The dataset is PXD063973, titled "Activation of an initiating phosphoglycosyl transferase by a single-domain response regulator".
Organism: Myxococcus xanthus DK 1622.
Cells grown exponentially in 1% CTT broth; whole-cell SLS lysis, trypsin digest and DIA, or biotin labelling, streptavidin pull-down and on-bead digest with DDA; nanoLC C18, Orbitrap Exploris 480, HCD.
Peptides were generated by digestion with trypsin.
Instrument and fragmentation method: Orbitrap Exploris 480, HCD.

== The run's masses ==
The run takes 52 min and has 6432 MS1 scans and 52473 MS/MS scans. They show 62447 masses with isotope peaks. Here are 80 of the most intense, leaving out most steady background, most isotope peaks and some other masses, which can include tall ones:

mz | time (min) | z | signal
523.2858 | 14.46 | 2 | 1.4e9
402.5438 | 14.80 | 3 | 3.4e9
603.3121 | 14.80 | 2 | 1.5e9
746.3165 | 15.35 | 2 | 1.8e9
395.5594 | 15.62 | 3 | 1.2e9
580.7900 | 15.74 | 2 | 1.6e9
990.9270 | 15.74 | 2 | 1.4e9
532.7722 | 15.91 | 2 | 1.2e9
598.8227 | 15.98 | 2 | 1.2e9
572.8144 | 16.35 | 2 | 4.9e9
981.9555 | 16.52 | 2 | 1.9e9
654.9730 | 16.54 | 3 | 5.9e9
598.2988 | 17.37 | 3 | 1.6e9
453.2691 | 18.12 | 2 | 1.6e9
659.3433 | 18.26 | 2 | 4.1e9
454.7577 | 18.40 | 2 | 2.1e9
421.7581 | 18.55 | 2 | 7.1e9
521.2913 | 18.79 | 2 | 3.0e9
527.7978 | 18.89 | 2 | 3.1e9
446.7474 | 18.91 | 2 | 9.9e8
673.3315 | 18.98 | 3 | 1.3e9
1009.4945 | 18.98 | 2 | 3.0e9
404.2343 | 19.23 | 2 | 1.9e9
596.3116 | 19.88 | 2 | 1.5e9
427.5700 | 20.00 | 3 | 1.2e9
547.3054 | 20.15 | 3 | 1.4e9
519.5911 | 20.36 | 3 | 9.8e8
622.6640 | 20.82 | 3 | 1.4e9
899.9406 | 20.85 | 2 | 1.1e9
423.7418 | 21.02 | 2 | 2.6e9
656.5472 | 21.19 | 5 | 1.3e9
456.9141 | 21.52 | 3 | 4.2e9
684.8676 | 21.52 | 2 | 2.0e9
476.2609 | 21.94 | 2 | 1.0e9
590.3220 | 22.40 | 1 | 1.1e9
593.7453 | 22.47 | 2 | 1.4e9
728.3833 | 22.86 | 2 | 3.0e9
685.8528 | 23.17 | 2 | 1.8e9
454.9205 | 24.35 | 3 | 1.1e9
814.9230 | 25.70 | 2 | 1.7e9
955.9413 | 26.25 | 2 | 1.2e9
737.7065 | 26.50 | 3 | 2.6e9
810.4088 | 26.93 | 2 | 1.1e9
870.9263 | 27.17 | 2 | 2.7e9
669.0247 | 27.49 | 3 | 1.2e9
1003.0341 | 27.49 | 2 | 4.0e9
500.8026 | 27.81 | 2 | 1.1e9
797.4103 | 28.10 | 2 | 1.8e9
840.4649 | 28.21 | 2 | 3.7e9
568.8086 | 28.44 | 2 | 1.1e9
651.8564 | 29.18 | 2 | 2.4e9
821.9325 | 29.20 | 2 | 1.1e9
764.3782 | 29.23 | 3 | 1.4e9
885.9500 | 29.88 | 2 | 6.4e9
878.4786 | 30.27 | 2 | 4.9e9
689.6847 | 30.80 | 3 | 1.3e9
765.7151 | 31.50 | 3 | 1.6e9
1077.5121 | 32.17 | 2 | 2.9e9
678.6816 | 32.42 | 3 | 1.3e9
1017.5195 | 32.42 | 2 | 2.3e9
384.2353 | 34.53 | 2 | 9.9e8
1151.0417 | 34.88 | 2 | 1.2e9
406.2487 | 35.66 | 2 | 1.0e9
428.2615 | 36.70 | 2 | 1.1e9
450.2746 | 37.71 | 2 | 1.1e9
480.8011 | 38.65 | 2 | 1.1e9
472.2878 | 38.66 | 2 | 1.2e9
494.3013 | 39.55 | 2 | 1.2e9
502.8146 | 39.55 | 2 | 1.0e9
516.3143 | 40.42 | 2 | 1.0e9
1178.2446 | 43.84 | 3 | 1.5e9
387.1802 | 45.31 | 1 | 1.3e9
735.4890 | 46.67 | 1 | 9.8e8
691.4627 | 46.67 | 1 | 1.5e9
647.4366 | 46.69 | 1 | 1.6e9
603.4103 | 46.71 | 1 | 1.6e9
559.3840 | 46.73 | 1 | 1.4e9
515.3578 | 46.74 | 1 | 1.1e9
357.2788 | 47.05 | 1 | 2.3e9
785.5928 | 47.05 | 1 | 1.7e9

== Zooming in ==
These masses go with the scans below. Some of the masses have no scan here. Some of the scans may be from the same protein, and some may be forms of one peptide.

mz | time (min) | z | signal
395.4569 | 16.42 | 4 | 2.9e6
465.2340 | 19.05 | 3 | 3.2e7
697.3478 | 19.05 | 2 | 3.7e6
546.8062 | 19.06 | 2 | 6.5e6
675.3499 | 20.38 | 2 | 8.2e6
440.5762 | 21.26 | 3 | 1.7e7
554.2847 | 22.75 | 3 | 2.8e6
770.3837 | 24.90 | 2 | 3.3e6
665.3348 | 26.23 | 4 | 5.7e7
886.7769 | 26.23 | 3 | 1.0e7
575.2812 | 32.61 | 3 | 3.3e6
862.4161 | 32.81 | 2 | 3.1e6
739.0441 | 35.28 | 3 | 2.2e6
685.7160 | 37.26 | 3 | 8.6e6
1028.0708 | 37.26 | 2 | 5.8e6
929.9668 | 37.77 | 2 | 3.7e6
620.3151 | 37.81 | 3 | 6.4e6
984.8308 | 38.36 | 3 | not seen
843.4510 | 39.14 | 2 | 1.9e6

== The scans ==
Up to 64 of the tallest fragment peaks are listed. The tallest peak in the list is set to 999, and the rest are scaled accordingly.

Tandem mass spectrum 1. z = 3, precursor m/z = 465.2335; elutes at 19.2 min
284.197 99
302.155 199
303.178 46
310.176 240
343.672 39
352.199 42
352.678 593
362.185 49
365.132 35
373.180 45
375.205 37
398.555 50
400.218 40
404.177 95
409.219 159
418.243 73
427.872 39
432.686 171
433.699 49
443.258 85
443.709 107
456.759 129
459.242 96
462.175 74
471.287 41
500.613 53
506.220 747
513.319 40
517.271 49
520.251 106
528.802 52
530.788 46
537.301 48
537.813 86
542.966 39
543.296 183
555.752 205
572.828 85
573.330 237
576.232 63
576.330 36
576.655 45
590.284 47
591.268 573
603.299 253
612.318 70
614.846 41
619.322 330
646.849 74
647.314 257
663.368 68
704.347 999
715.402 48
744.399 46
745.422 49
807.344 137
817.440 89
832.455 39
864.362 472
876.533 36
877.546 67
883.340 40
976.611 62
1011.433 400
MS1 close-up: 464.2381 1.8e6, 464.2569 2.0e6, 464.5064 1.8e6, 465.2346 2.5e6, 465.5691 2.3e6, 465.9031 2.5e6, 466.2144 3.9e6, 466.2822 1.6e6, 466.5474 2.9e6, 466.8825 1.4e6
Interpretation: VIAVFGC[Carbamidomethyl]GGDRDK [near certain]
Fragment annotation: 418.243 (y3); 590.284 (y5); 647.314 (y6); 807.344 (y7); 404.177 (y7^2); 864.362 (y8); 432.686 (y8^2); 1011.433 (y9); 506.220 (y9^2); 555.752 (y10^2); 591.268 (y11^2); 284.197 (b3); 375.205 (int AVFG)

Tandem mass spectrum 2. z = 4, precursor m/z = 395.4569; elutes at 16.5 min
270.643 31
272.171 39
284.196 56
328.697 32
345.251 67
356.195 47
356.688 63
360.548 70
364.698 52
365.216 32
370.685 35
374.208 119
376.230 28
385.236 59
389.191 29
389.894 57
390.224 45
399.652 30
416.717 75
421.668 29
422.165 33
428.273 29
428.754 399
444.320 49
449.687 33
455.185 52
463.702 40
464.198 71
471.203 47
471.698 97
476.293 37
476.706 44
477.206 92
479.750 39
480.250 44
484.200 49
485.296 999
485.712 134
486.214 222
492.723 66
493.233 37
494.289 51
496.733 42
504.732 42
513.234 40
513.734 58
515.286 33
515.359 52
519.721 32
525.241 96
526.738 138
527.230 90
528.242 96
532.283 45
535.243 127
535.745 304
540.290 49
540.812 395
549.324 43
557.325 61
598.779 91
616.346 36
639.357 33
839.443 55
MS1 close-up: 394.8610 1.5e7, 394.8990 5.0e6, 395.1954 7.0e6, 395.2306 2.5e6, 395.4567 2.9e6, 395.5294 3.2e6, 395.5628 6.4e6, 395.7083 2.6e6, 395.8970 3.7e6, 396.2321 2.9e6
Relative to scan 1, this peptide measures about 185.12 Da heavier. The peaks in common include scan 1's b3. Moved by the same mass, divided by the ion's charge: that scan's y7^2 to 496.733 (y9^2 here), y8^2 to 525.241 (y10^2 here), y9^2 to 598.779 (y11^2 here).
Interpretation: VIAVFGC[Carbamidomethyl]GGDRDKGK [very likely]
Fragment annotation: 416.717 (y8^2); 496.733 (y9^2); 525.241 (y10^2); 598.779 (y11^2); 284.196 (b3)

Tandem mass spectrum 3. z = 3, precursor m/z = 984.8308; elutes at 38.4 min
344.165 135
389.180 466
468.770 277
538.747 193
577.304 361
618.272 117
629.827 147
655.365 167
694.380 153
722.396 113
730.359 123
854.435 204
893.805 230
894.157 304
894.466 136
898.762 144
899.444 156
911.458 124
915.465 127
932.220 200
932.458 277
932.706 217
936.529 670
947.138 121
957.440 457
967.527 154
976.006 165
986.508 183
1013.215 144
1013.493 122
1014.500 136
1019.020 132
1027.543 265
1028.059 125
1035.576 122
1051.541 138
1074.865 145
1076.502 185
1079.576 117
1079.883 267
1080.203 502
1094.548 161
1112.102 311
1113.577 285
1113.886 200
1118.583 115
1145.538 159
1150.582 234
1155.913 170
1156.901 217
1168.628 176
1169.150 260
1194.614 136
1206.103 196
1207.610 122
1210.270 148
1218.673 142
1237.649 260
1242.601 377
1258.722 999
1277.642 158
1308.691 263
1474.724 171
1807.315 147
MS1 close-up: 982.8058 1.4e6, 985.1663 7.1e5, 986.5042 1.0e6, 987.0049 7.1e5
Interpretation: DASPM[Oxidation]VLGLGQGQNFLASDVPALLEHTR [toss-up]
Fragment annotation: 655.365 (y5); 936.529 (y8); 468.770 (y8^2); 1035.576 (y9); 1237.649 (y11); 1308.691 (y12); 1168.628 (y22^2); 893.805 (y25^3)

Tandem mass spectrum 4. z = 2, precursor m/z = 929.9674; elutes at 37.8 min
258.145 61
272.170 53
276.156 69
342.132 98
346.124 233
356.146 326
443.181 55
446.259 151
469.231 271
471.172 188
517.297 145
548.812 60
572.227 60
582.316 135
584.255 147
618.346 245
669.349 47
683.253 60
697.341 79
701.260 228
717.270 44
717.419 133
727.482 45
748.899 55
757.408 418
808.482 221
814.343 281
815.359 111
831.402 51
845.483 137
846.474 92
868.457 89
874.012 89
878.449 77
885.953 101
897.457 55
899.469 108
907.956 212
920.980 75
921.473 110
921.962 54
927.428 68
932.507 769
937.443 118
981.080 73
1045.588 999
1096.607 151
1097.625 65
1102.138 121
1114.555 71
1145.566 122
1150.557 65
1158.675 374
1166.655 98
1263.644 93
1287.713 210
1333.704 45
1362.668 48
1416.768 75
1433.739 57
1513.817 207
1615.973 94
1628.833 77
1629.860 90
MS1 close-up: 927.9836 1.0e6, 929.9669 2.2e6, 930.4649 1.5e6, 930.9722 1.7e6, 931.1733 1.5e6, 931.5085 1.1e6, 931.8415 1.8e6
Interpretation: TEDPEEIISQVTAGIEK [near certain]
Fragment annotation: 276.156 (y2); 446.259 (y4); 517.297 (y5); 618.346 (y6); 717.419 (y7); 845.483 (y8); 932.507 (y9); 1045.588 (y10); 1158.675 (y11); 1287.713 (y12); 1416.768 (y13); 1513.817 (y14); 757.408 (y14^2); 1628.833 (y15); 346.124 (b3); 443.181 (b4); 572.227 (b5); 701.260 (b6); 814.343 (b7); 927.428 (b8); 258.145 (y2-H2O); 748.899 (y14-NH3^2); 683.253 (b6-H2O); 920.980 (precursor-H2O^2); 921.473 (precursor-NH3^2); 342.132 (int EDP); 356.146 (int PEE); 469.231 (int PEEI); 471.172 (int EDPE); 582.316 (int PEEII); 669.349 (int PEEIIS)

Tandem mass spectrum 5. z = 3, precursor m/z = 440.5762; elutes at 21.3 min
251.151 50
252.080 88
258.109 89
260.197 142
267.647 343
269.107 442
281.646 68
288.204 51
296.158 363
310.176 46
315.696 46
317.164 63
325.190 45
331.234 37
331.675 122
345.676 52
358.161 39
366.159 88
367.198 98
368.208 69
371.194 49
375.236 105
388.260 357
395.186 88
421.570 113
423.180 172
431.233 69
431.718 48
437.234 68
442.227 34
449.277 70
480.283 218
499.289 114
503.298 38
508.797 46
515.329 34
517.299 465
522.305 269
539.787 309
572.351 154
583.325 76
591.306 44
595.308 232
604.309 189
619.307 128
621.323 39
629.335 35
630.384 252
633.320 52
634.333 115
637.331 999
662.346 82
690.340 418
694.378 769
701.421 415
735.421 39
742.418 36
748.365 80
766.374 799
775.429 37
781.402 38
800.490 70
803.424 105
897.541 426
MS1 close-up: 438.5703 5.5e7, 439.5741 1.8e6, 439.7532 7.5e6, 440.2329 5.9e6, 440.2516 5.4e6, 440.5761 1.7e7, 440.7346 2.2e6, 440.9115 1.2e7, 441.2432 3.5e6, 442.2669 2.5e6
Interpretation: GPMHPVALEGALK [near certain]
Fragment annotation: 260.197 (y2); 331.234 (y3); 388.260 (y4); 517.299 (y5); 630.384 (y6); 315.696 (y6^2); 701.421 (y7); 800.490 (y8); 897.541 (y9); 449.277 (y9^2); 583.325 (y11^2); 421.570 (y12^3); 423.180 (b4); 619.307 (b6); 690.340 (b7); 345.676 (b7^2); 803.424 (b8); 499.289 (y5-H2O); 508.797 (y10-H2O^2); 395.186 (a4); 591.306 (a6); 662.346 (a7); 775.429 (a8); 258.109 (int EGA); 366.159 (int PMH); 371.194 (int ALEG); 633.320 (int PMHPVA)

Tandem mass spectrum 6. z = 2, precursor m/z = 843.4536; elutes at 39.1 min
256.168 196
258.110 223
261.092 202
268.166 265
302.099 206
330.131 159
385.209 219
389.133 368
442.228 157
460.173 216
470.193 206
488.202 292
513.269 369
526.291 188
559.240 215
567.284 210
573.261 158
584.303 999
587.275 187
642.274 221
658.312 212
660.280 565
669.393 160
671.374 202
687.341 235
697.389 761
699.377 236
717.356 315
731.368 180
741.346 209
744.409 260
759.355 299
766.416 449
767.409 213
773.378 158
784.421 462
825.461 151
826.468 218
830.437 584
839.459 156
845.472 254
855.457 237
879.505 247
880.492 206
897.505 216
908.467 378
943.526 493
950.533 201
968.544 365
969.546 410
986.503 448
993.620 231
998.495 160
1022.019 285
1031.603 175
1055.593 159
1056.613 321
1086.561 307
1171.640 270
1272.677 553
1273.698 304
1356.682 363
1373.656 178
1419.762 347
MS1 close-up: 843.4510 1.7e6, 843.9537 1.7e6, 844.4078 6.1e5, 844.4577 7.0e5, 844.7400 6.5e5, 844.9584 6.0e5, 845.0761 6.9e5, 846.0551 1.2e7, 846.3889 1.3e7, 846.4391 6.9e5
Interpretation: AAIEQAISLASADDVVL [near certain]
Fragment annotation: 256.168 (b3); 385.209 (b4); 513.269 (b5); 584.303 (b6); 697.389 (b7); 784.421 (b8); 897.505 (b9); 968.544 (b10); 1356.682 (b14); 567.284 (b6-NH3); 766.416 (b8-H2O); 879.505 (b9-H2O); 950.533 (b10-H2O); 669.393 (a7); 302.099 (int ADD); 330.131 (int DDV); 389.133 (int SADD); 442.228 (int AIEQ); 969.546 (b10 iso1)

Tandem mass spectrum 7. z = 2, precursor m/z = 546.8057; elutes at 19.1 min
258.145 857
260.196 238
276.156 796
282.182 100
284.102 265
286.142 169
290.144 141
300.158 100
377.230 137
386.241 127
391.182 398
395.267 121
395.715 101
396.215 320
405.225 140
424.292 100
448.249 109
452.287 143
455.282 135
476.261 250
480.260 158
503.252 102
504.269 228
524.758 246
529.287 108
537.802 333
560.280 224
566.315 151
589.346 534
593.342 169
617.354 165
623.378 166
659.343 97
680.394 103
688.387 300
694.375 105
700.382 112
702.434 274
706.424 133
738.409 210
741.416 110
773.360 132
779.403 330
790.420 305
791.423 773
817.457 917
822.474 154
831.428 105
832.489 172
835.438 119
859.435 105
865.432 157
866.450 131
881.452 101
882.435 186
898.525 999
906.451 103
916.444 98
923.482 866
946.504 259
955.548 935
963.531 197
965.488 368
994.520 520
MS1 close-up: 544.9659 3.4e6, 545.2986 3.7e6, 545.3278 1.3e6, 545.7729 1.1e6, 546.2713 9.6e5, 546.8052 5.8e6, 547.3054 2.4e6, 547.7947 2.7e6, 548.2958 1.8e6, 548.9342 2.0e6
Interpretation: HGPIALIDEK [near certain]
Fragment annotation: 276.156 (y2); 391.182 (y3); 504.269 (y4); 617.354 (y5); 688.387 (y6); 898.525 (y8); 955.548 (y9); 405.225 (b4); 476.261 (b5); 589.346 (b6); 702.434 (b7); 817.457 (b8); 946.504 (b9); 258.145 (y2-H2O); 377.230 (a4); 537.802 (precursor-H2O^2); 282.182 (int PIA); 395.267 (int PIAL)
Likely interfering peptide: VAGQDSYLLK, charge 2, m/z 547.30; its peaks: 260.196 (y2); 623.378 (y5); 738.409 (y6); 923.482 (y8); 994.520 (y9)

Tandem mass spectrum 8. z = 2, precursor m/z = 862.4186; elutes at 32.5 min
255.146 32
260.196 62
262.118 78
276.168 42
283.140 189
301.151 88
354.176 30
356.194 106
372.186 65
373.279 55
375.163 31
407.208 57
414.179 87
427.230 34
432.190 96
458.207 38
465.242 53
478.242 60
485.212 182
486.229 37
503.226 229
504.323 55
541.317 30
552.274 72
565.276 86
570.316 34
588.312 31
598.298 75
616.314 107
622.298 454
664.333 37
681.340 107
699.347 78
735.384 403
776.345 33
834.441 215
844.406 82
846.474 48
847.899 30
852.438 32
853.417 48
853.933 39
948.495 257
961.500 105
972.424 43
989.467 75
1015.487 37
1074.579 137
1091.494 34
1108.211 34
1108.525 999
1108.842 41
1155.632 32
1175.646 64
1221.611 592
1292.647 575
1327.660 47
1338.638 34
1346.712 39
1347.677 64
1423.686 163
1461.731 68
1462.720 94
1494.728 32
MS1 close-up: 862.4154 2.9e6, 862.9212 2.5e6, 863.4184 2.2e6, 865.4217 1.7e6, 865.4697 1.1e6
Interpretation: GATAMAIC[Carbamidomethyl]NVIGSAMTR [near certain]
Fragment annotation: 276.168 (y2); 407.208 (y3); 478.242 (y4); 565.276 (y5); 622.298 (y6); 735.384 (y7); 948.495 (y9); 1108.525 (y10); 1221.611 (y11); 1292.647 (y12); 1423.686 (y13); 1494.728 (y14); 301.151 (b4); 432.190 (b5); 503.226 (b6); 616.314 (b7); 776.345 (b8); 1091.494 (y10-NH3); 283.140 (b4-H2O); 414.179 (b5-H2O); 598.298 (b7-H2O); 972.424 (b10-NH3); 853.417 (precursor-H2O^2)

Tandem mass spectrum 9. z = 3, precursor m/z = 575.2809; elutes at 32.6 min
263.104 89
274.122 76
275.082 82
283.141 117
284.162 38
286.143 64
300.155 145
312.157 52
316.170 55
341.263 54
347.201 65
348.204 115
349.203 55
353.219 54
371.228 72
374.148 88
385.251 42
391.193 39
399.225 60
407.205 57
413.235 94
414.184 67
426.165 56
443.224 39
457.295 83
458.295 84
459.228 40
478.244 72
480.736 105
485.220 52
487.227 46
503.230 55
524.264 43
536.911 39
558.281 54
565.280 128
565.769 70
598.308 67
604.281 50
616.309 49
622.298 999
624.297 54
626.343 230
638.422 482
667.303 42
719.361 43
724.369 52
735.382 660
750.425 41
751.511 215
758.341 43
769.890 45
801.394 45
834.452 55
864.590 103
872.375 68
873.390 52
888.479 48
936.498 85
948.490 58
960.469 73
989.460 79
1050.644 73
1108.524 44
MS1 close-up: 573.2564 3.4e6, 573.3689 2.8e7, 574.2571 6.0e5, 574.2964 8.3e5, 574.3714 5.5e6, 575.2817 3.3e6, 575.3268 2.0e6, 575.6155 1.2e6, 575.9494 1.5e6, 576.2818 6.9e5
The same neutral mass as scan 8, at another charge and at about the same time. Recurring here: scan 8's b7, y3, y4, y5, y6, y7, y9 and y10.
Interpretation: GATAMAIC[Carbamidomethyl]NVIGSAMTR [near certain]
Fragment annotation: 407.205 (y3); 478.244 (y4); 565.280 (y5); 283.141 (y5^2); 622.298 (y6); 735.382 (y7); 834.452 (y8); 948.490 (y9); 1108.524 (y10); 503.230 (b6); 616.309 (b7); 989.460 (b10); 604.281 (y6-H2O); 414.184 (b5-H2O); 485.220 (b6-H2O); 598.308 (b7-H2O); 758.341 (b8-H2O); 872.375 (b9-H2O); 274.122 (int IC[Carbamidomethyl]); 275.082 (int C[Carbamidomethyl]N); 316.170 (int MAI); 374.148 (int C[Carbamidomethyl]NV)

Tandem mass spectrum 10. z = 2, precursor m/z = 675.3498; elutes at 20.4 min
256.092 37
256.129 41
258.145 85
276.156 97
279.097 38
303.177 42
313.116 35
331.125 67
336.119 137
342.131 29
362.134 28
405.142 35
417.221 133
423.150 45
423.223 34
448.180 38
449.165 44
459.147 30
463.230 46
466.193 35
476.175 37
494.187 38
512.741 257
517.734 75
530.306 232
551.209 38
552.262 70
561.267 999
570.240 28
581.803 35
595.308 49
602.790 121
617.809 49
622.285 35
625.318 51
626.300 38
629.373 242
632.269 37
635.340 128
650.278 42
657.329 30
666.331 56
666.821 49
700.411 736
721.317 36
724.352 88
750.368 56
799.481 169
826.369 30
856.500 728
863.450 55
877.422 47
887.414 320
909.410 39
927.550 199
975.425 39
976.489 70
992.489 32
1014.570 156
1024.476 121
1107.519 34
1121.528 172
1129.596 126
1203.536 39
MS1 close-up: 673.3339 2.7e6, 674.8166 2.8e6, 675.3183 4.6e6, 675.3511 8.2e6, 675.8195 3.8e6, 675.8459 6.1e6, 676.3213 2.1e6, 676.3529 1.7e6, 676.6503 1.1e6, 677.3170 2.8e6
Interpretation: GYDSAGVAVLNQR [very likely]
Fragment annotation: 303.177 (y2); 417.221 (y3); 530.306 (y4); 629.373 (y5); 700.411 (y6); 799.481 (y7); 856.500 (y8); 1014.570 (y10); 1129.596 (y11); 336.119 (b3); 423.150 (b4); 494.187 (b5); 551.209 (b6); 650.278 (b7); 721.317 (b8); 405.142 (b4-H2O); 476.175 (b5-H2O); 632.269 (b7-H2O); 466.193 (a5); 622.285 (a7); 279.097 (int YD); 331.125 (int DSAG)
Likely interfering peptide: DLPHYEATFEK, charge 2, m/z 675.32; its peaks: 276.156 (y2); 423.223 (y3); 463.230 (b4); 595.308 (y5); 724.352 (y6); 826.369 (b7); 887.414 (y7); 1024.476 (y8); 1121.528 (y9); 1203.536 (b10)

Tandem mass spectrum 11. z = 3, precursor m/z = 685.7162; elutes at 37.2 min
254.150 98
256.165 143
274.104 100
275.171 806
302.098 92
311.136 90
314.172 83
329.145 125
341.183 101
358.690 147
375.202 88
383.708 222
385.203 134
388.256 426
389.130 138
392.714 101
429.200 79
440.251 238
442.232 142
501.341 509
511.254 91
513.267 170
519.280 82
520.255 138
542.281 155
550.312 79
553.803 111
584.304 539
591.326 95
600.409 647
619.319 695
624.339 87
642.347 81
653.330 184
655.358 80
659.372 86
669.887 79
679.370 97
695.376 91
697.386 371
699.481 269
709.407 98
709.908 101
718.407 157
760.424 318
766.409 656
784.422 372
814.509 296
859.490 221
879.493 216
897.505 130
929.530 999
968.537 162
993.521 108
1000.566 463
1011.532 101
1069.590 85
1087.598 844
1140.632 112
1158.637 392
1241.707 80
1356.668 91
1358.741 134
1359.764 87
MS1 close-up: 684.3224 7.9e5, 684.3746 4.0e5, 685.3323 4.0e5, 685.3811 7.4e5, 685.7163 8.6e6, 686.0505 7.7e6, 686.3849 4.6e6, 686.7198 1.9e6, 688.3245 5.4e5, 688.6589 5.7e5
Relative to scan 6, the neutral mass is about 369.23 Da heavier. Recurring here: scan 6's b4, b5, b6, b7, b8, b9, b10 and b14.
Interpretation: AAIEQAISLASADDVVLIAGK [near certain]
Fragment annotation: 275.171 (y3); 388.256 (y4); 501.341 (y5); 600.409 (y6); 699.481 (y7); 814.509 (y8); 929.530 (y9); 1000.566 (y10); 1087.598 (y11); 1158.637 (y12); 1358.741 (y14); 256.165 (b3); 385.203 (b4); 513.267 (b5); 584.304 (b6); 697.386 (b7); 784.422 (b8); 897.505 (b9); 968.537 (b10); 1356.668 (b14); 1069.590 (y11-H2O); 1140.632 (y12-H2O); 679.370 (b7-H2O); 766.409 (b8-H2O); 879.493 (b9-H2O); 274.104 (int SAD); 302.098 (int ADD); 311.136 (int EQA-H2O); 314.172 (int AIE); 329.145 (int EQA); 389.130 (int SADD); 429.200 (int DDVV); 442.232 (int AIEQ)
Likely interfering peptide: RTDFVPPPTLAVTEELLR, charge 3, m/z 685.38; its peaks: 520.255 (b4); 619.319 (b5); 659.372 (y5); 760.424 (y6); 859.490 (y7); 1011.532 (b9); 1241.707 (y11)

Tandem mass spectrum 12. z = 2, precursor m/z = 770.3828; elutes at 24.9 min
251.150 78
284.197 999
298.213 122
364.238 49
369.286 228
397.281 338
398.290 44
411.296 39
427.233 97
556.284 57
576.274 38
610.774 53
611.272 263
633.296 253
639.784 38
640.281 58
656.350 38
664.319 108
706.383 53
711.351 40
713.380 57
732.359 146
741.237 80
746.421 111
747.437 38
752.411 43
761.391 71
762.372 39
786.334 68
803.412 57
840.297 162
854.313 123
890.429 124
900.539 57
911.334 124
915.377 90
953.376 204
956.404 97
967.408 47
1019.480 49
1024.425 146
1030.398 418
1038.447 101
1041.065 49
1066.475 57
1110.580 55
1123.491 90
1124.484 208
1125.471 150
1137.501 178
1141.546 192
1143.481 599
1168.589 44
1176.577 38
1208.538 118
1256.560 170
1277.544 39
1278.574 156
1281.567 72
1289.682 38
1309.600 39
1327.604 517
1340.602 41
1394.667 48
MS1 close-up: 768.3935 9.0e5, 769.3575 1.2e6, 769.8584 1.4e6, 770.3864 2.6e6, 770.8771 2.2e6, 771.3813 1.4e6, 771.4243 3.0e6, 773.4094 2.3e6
Interpretation: VIAIIDEDDEHVAT [near certain]
Fragment annotation: 427.233 (y4); 786.334 (y7); 915.377 (y8); 1030.398 (y9); 1143.481 (y10); 1256.560 (y11); 1327.604 (y12); 284.197 (b3); 397.281 (b4); 1125.471 (y10-H2O); 1309.600 (y12-H2O); 369.286 (a4); 298.213 (int IAI); 411.296 (int IAII)

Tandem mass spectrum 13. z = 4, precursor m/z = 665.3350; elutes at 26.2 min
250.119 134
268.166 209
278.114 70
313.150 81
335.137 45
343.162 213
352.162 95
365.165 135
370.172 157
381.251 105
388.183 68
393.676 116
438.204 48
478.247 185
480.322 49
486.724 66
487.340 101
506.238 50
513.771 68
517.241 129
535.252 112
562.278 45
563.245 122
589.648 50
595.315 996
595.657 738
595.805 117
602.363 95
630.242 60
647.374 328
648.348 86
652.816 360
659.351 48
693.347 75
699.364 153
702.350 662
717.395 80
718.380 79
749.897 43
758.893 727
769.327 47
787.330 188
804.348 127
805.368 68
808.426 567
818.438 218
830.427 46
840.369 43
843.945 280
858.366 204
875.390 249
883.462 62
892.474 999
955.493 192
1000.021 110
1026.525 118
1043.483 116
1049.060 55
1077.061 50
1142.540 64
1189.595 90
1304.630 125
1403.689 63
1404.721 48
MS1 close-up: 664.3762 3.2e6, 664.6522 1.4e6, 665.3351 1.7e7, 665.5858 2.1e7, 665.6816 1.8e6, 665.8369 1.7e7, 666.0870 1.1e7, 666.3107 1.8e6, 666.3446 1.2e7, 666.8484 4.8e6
Interpretation: VENYGPSGAPAVLVDYAHTDDALKR [near certain]
Fragment annotation: 487.340 (y4); 602.363 (y5); 717.395 (y6); 818.438 (y7); 955.493 (y8); 478.247 (y8^2); 1026.525 (y9); 513.771 (y9^2); 1189.595 (y10); 1304.630 (y11); 652.816 (y11^2); 1403.689 (y12); 702.350 (y12^2); 758.893 (y13^2); 808.426 (y14^2); 843.945 (y15^2); 892.474 (y16^2); 595.315 (y16^3); 1000.021 (y19^2); 699.364 (y20^3); 1077.061 (y21^2); 718.380 (y21^3); 343.162 (b3); 563.245 (b5); 804.348 (b8); 875.390 (b9); 1043.483 (b11); 1142.540 (b12); 693.347 (y12-H2O^2); 749.897 (y13-H2O^2); 883.462 (y16-H2O^2); 787.330 (b8-NH3); 858.366 (b9-NH3); 535.252 (a5); 250.119 (int NY-CO); 268.166 (int PAV); 278.114 (int NY); 313.150 (int PSGA); 335.137 (int NYG); 381.251 (int PAVL); 480.322 (int PAVLV)

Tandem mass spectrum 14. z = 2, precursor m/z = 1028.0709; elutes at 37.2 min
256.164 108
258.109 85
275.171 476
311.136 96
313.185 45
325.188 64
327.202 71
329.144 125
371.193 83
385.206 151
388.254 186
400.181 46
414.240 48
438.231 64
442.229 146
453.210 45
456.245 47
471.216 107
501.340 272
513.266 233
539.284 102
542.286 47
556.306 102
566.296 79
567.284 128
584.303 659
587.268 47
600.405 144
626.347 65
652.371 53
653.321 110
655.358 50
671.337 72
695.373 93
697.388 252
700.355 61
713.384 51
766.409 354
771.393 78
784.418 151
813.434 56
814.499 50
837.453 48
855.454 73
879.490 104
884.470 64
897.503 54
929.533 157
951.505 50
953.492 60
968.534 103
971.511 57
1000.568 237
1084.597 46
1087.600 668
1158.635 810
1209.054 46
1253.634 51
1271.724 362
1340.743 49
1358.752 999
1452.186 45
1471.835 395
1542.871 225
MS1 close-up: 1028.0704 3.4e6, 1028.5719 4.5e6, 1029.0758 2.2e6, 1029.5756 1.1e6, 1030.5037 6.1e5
The same neutral mass as scan 11, in a different charge state and at about the same time. The peaks in common include scan 11's y5, y6, y8, y9, y10, y11, y12 and y14.
Interpretation: AAIEQAISLASADDVVLIAGK [near certain]
Fragment annotation: 275.171 (y3); 388.254 (y4); 501.340 (y5); 600.405 (y6); 814.499 (y8); 929.533 (y9); 1000.568 (y10); 1087.600 (y11); 1158.635 (y12); 1271.724 (y13); 1358.752 (y14); 1471.835 (y15); 1542.871 (y16); 256.164 (b3); 385.206 (b4); 513.266 (b5); 584.303 (b6); 697.388 (b7); 784.418 (b8); 897.503 (b9); 968.534 (b10); 1340.743 (y14-H2O); 566.296 (b6-H2O); 766.409 (b8-H2O); 879.490 (b9-H2O); 951.505 (b10-NH3); 556.306 (a6); 258.109 (int EQ); 311.136 (int EQA-H2O); 313.185 (int QAI); 329.144 (int EQA); 371.193 (int IEQ); 442.229 (int AIEQ)

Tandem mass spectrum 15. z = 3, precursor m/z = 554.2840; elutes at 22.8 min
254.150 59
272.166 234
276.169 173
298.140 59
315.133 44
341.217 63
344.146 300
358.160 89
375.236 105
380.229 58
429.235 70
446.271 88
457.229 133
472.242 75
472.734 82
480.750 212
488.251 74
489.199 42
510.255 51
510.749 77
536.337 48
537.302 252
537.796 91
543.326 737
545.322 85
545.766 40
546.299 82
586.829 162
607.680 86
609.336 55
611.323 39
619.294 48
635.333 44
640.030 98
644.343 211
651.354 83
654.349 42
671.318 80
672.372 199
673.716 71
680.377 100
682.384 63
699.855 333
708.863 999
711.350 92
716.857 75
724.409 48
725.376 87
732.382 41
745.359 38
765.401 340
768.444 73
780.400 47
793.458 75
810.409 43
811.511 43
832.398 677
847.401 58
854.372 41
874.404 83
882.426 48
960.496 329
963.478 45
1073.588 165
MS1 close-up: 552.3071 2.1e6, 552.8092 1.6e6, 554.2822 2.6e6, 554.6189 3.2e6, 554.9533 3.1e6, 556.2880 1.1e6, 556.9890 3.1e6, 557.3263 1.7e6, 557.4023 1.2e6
Interpretation: MIEDVLKC[Carbamidomethyl]EPAVTR [near certain]
Fragment annotation: 276.169 (y2); 375.236 (y3); 446.271 (y4); 543.326 (y5); 272.166 (y5^2); 672.372 (y6); 832.398 (y7); 960.496 (y8); 480.750 (y8^2); 1073.588 (y9); 537.302 (y9^2); 586.829 (y10^2); 644.343 (y11^2); 708.863 (y12^2); 765.401 (y13^2); 489.199 (b4); 654.349 (y6-H2O); 472.242 (y8-NH3^2); 635.333 (y11-H2O^2); 699.855 (y12-H2O^2); 298.140 (int EPA); 344.146 (int EDV); 358.160 (int IED); 457.229 (int IEDV)

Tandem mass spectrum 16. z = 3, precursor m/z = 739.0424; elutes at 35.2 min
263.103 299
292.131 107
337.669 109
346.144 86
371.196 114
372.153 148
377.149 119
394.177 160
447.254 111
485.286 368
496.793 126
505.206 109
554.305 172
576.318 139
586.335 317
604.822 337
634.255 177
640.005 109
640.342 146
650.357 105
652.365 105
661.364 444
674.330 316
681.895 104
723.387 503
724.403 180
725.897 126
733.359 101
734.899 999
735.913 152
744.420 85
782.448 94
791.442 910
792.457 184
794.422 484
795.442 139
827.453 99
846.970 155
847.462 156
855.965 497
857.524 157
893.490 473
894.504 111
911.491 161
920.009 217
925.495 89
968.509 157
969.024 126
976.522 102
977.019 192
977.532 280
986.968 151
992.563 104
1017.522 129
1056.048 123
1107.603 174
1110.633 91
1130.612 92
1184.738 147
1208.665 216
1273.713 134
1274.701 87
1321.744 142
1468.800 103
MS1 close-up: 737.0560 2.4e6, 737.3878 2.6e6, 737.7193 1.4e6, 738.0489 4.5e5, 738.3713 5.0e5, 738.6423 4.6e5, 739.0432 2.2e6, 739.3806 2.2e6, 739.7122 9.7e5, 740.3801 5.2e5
Interpretation: DFNQELFLTDVVAHTPAAAR [near certain]
Fragment annotation: 485.286 (y5); 586.335 (y6); 723.387 (y7); 794.422 (y8); 893.490 (y9); 447.254 (y9^2); 992.563 (y10); 496.793 (y10^2); 1107.603 (y11); 554.305 (y11^2); 1208.665 (y12); 604.822 (y12^2); 1321.744 (y13); 661.364 (y13^2); 1468.800 (y14); 734.899 (y14^2); 791.442 (y15^2); 855.965 (y16^2); 920.009 (y17^2); 977.019 (y18^2); 263.103 (b2); 377.149 (b3); 505.206 (b4); 634.255 (b5); 652.365 (y13-H2O^2); 725.897 (y14-H2O^2); 782.448 (y15-H2O^2); 846.970 (y16-H2O^2); 847.462 (y16-NH3^2); 911.491 (y17-NH3^2); 968.509 (y18-NH3^2); 733.359 (precursor-NH3^3); 371.196 (int QEL); 372.153 (int NQE)

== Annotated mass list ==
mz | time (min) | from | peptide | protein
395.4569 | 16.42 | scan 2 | VIAVFGC[Carbamidomethyl]GGDRDKGK | murE
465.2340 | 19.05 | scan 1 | VIAVFGC[Carbamidomethyl]GGDRDK | murE
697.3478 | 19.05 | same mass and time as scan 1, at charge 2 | VIAVFGC[Carbamidomethyl]GGDRDK | murE
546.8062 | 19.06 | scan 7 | HGPIALIDEK | glmS
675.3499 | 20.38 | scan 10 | GYDSAGVAVLNQR | glmS
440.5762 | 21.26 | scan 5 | GPMHPVALEGALK | glmS
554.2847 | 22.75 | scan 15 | MIEDVLKC[Carbamidomethyl]EPAVTR | glmS
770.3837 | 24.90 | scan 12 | VIAIIDEDDEHVAT | glmS
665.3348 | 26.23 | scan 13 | VENYGPSGAPAVLVDYAHTDDALKR | murE
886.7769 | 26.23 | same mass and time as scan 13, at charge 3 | VENYGPSGAPAVLVDYAHTDDALKR | murE
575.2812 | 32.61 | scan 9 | GATAMAIC[Carbamidomethyl]NVIGSAMTR | glmS
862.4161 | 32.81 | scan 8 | GATAMAIC[Carbamidomethyl]NVIGSAMTR | glmS
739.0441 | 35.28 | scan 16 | DFNQELFLTDVVAHTPAAAR | Acetyltransferase, GNAT family (Q1D035)
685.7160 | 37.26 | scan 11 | AAIEQAISLASADDVVLIAGK | murE
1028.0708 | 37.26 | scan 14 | AAIEQAISLASADDVVLIAGK | murE
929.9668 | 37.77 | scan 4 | TEDPEEIISQVTAGIEK | murE
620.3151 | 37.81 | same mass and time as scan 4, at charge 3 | TEDPEEIISQVTAGIEK | murE
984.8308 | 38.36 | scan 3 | DASPM[Oxidation]VLGLGQGQNFLASDVPALLEHTR (uncertain) | glmS, if the peptide is right
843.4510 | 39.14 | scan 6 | AAIEQAISLASADDVVL | murE

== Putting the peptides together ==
- Scans 1, 2, 4, 6, 11, 13 and 14: 6 peptides of UDP-N-acetylmuramoyl-L-alanyl-D-glutamate--2,6-diaminopimelate ligase (murE, Q1D0S5). These scans cover residues 339-363, 376-390, 414-430 and 456-476 of its 507 residues.
- Scans 5, 7, 8, 9, 10, 12 and 15: 6 peptides of Glutamine--fructose-6-phosphate aminotransferase [isomerizing] (glmS, Q1DCI0). These scans cover residues 28-40, 367-383, 444-457, 474-486, 505-514 and 546-559 of its 611 residues. Scan 3 may belong here too.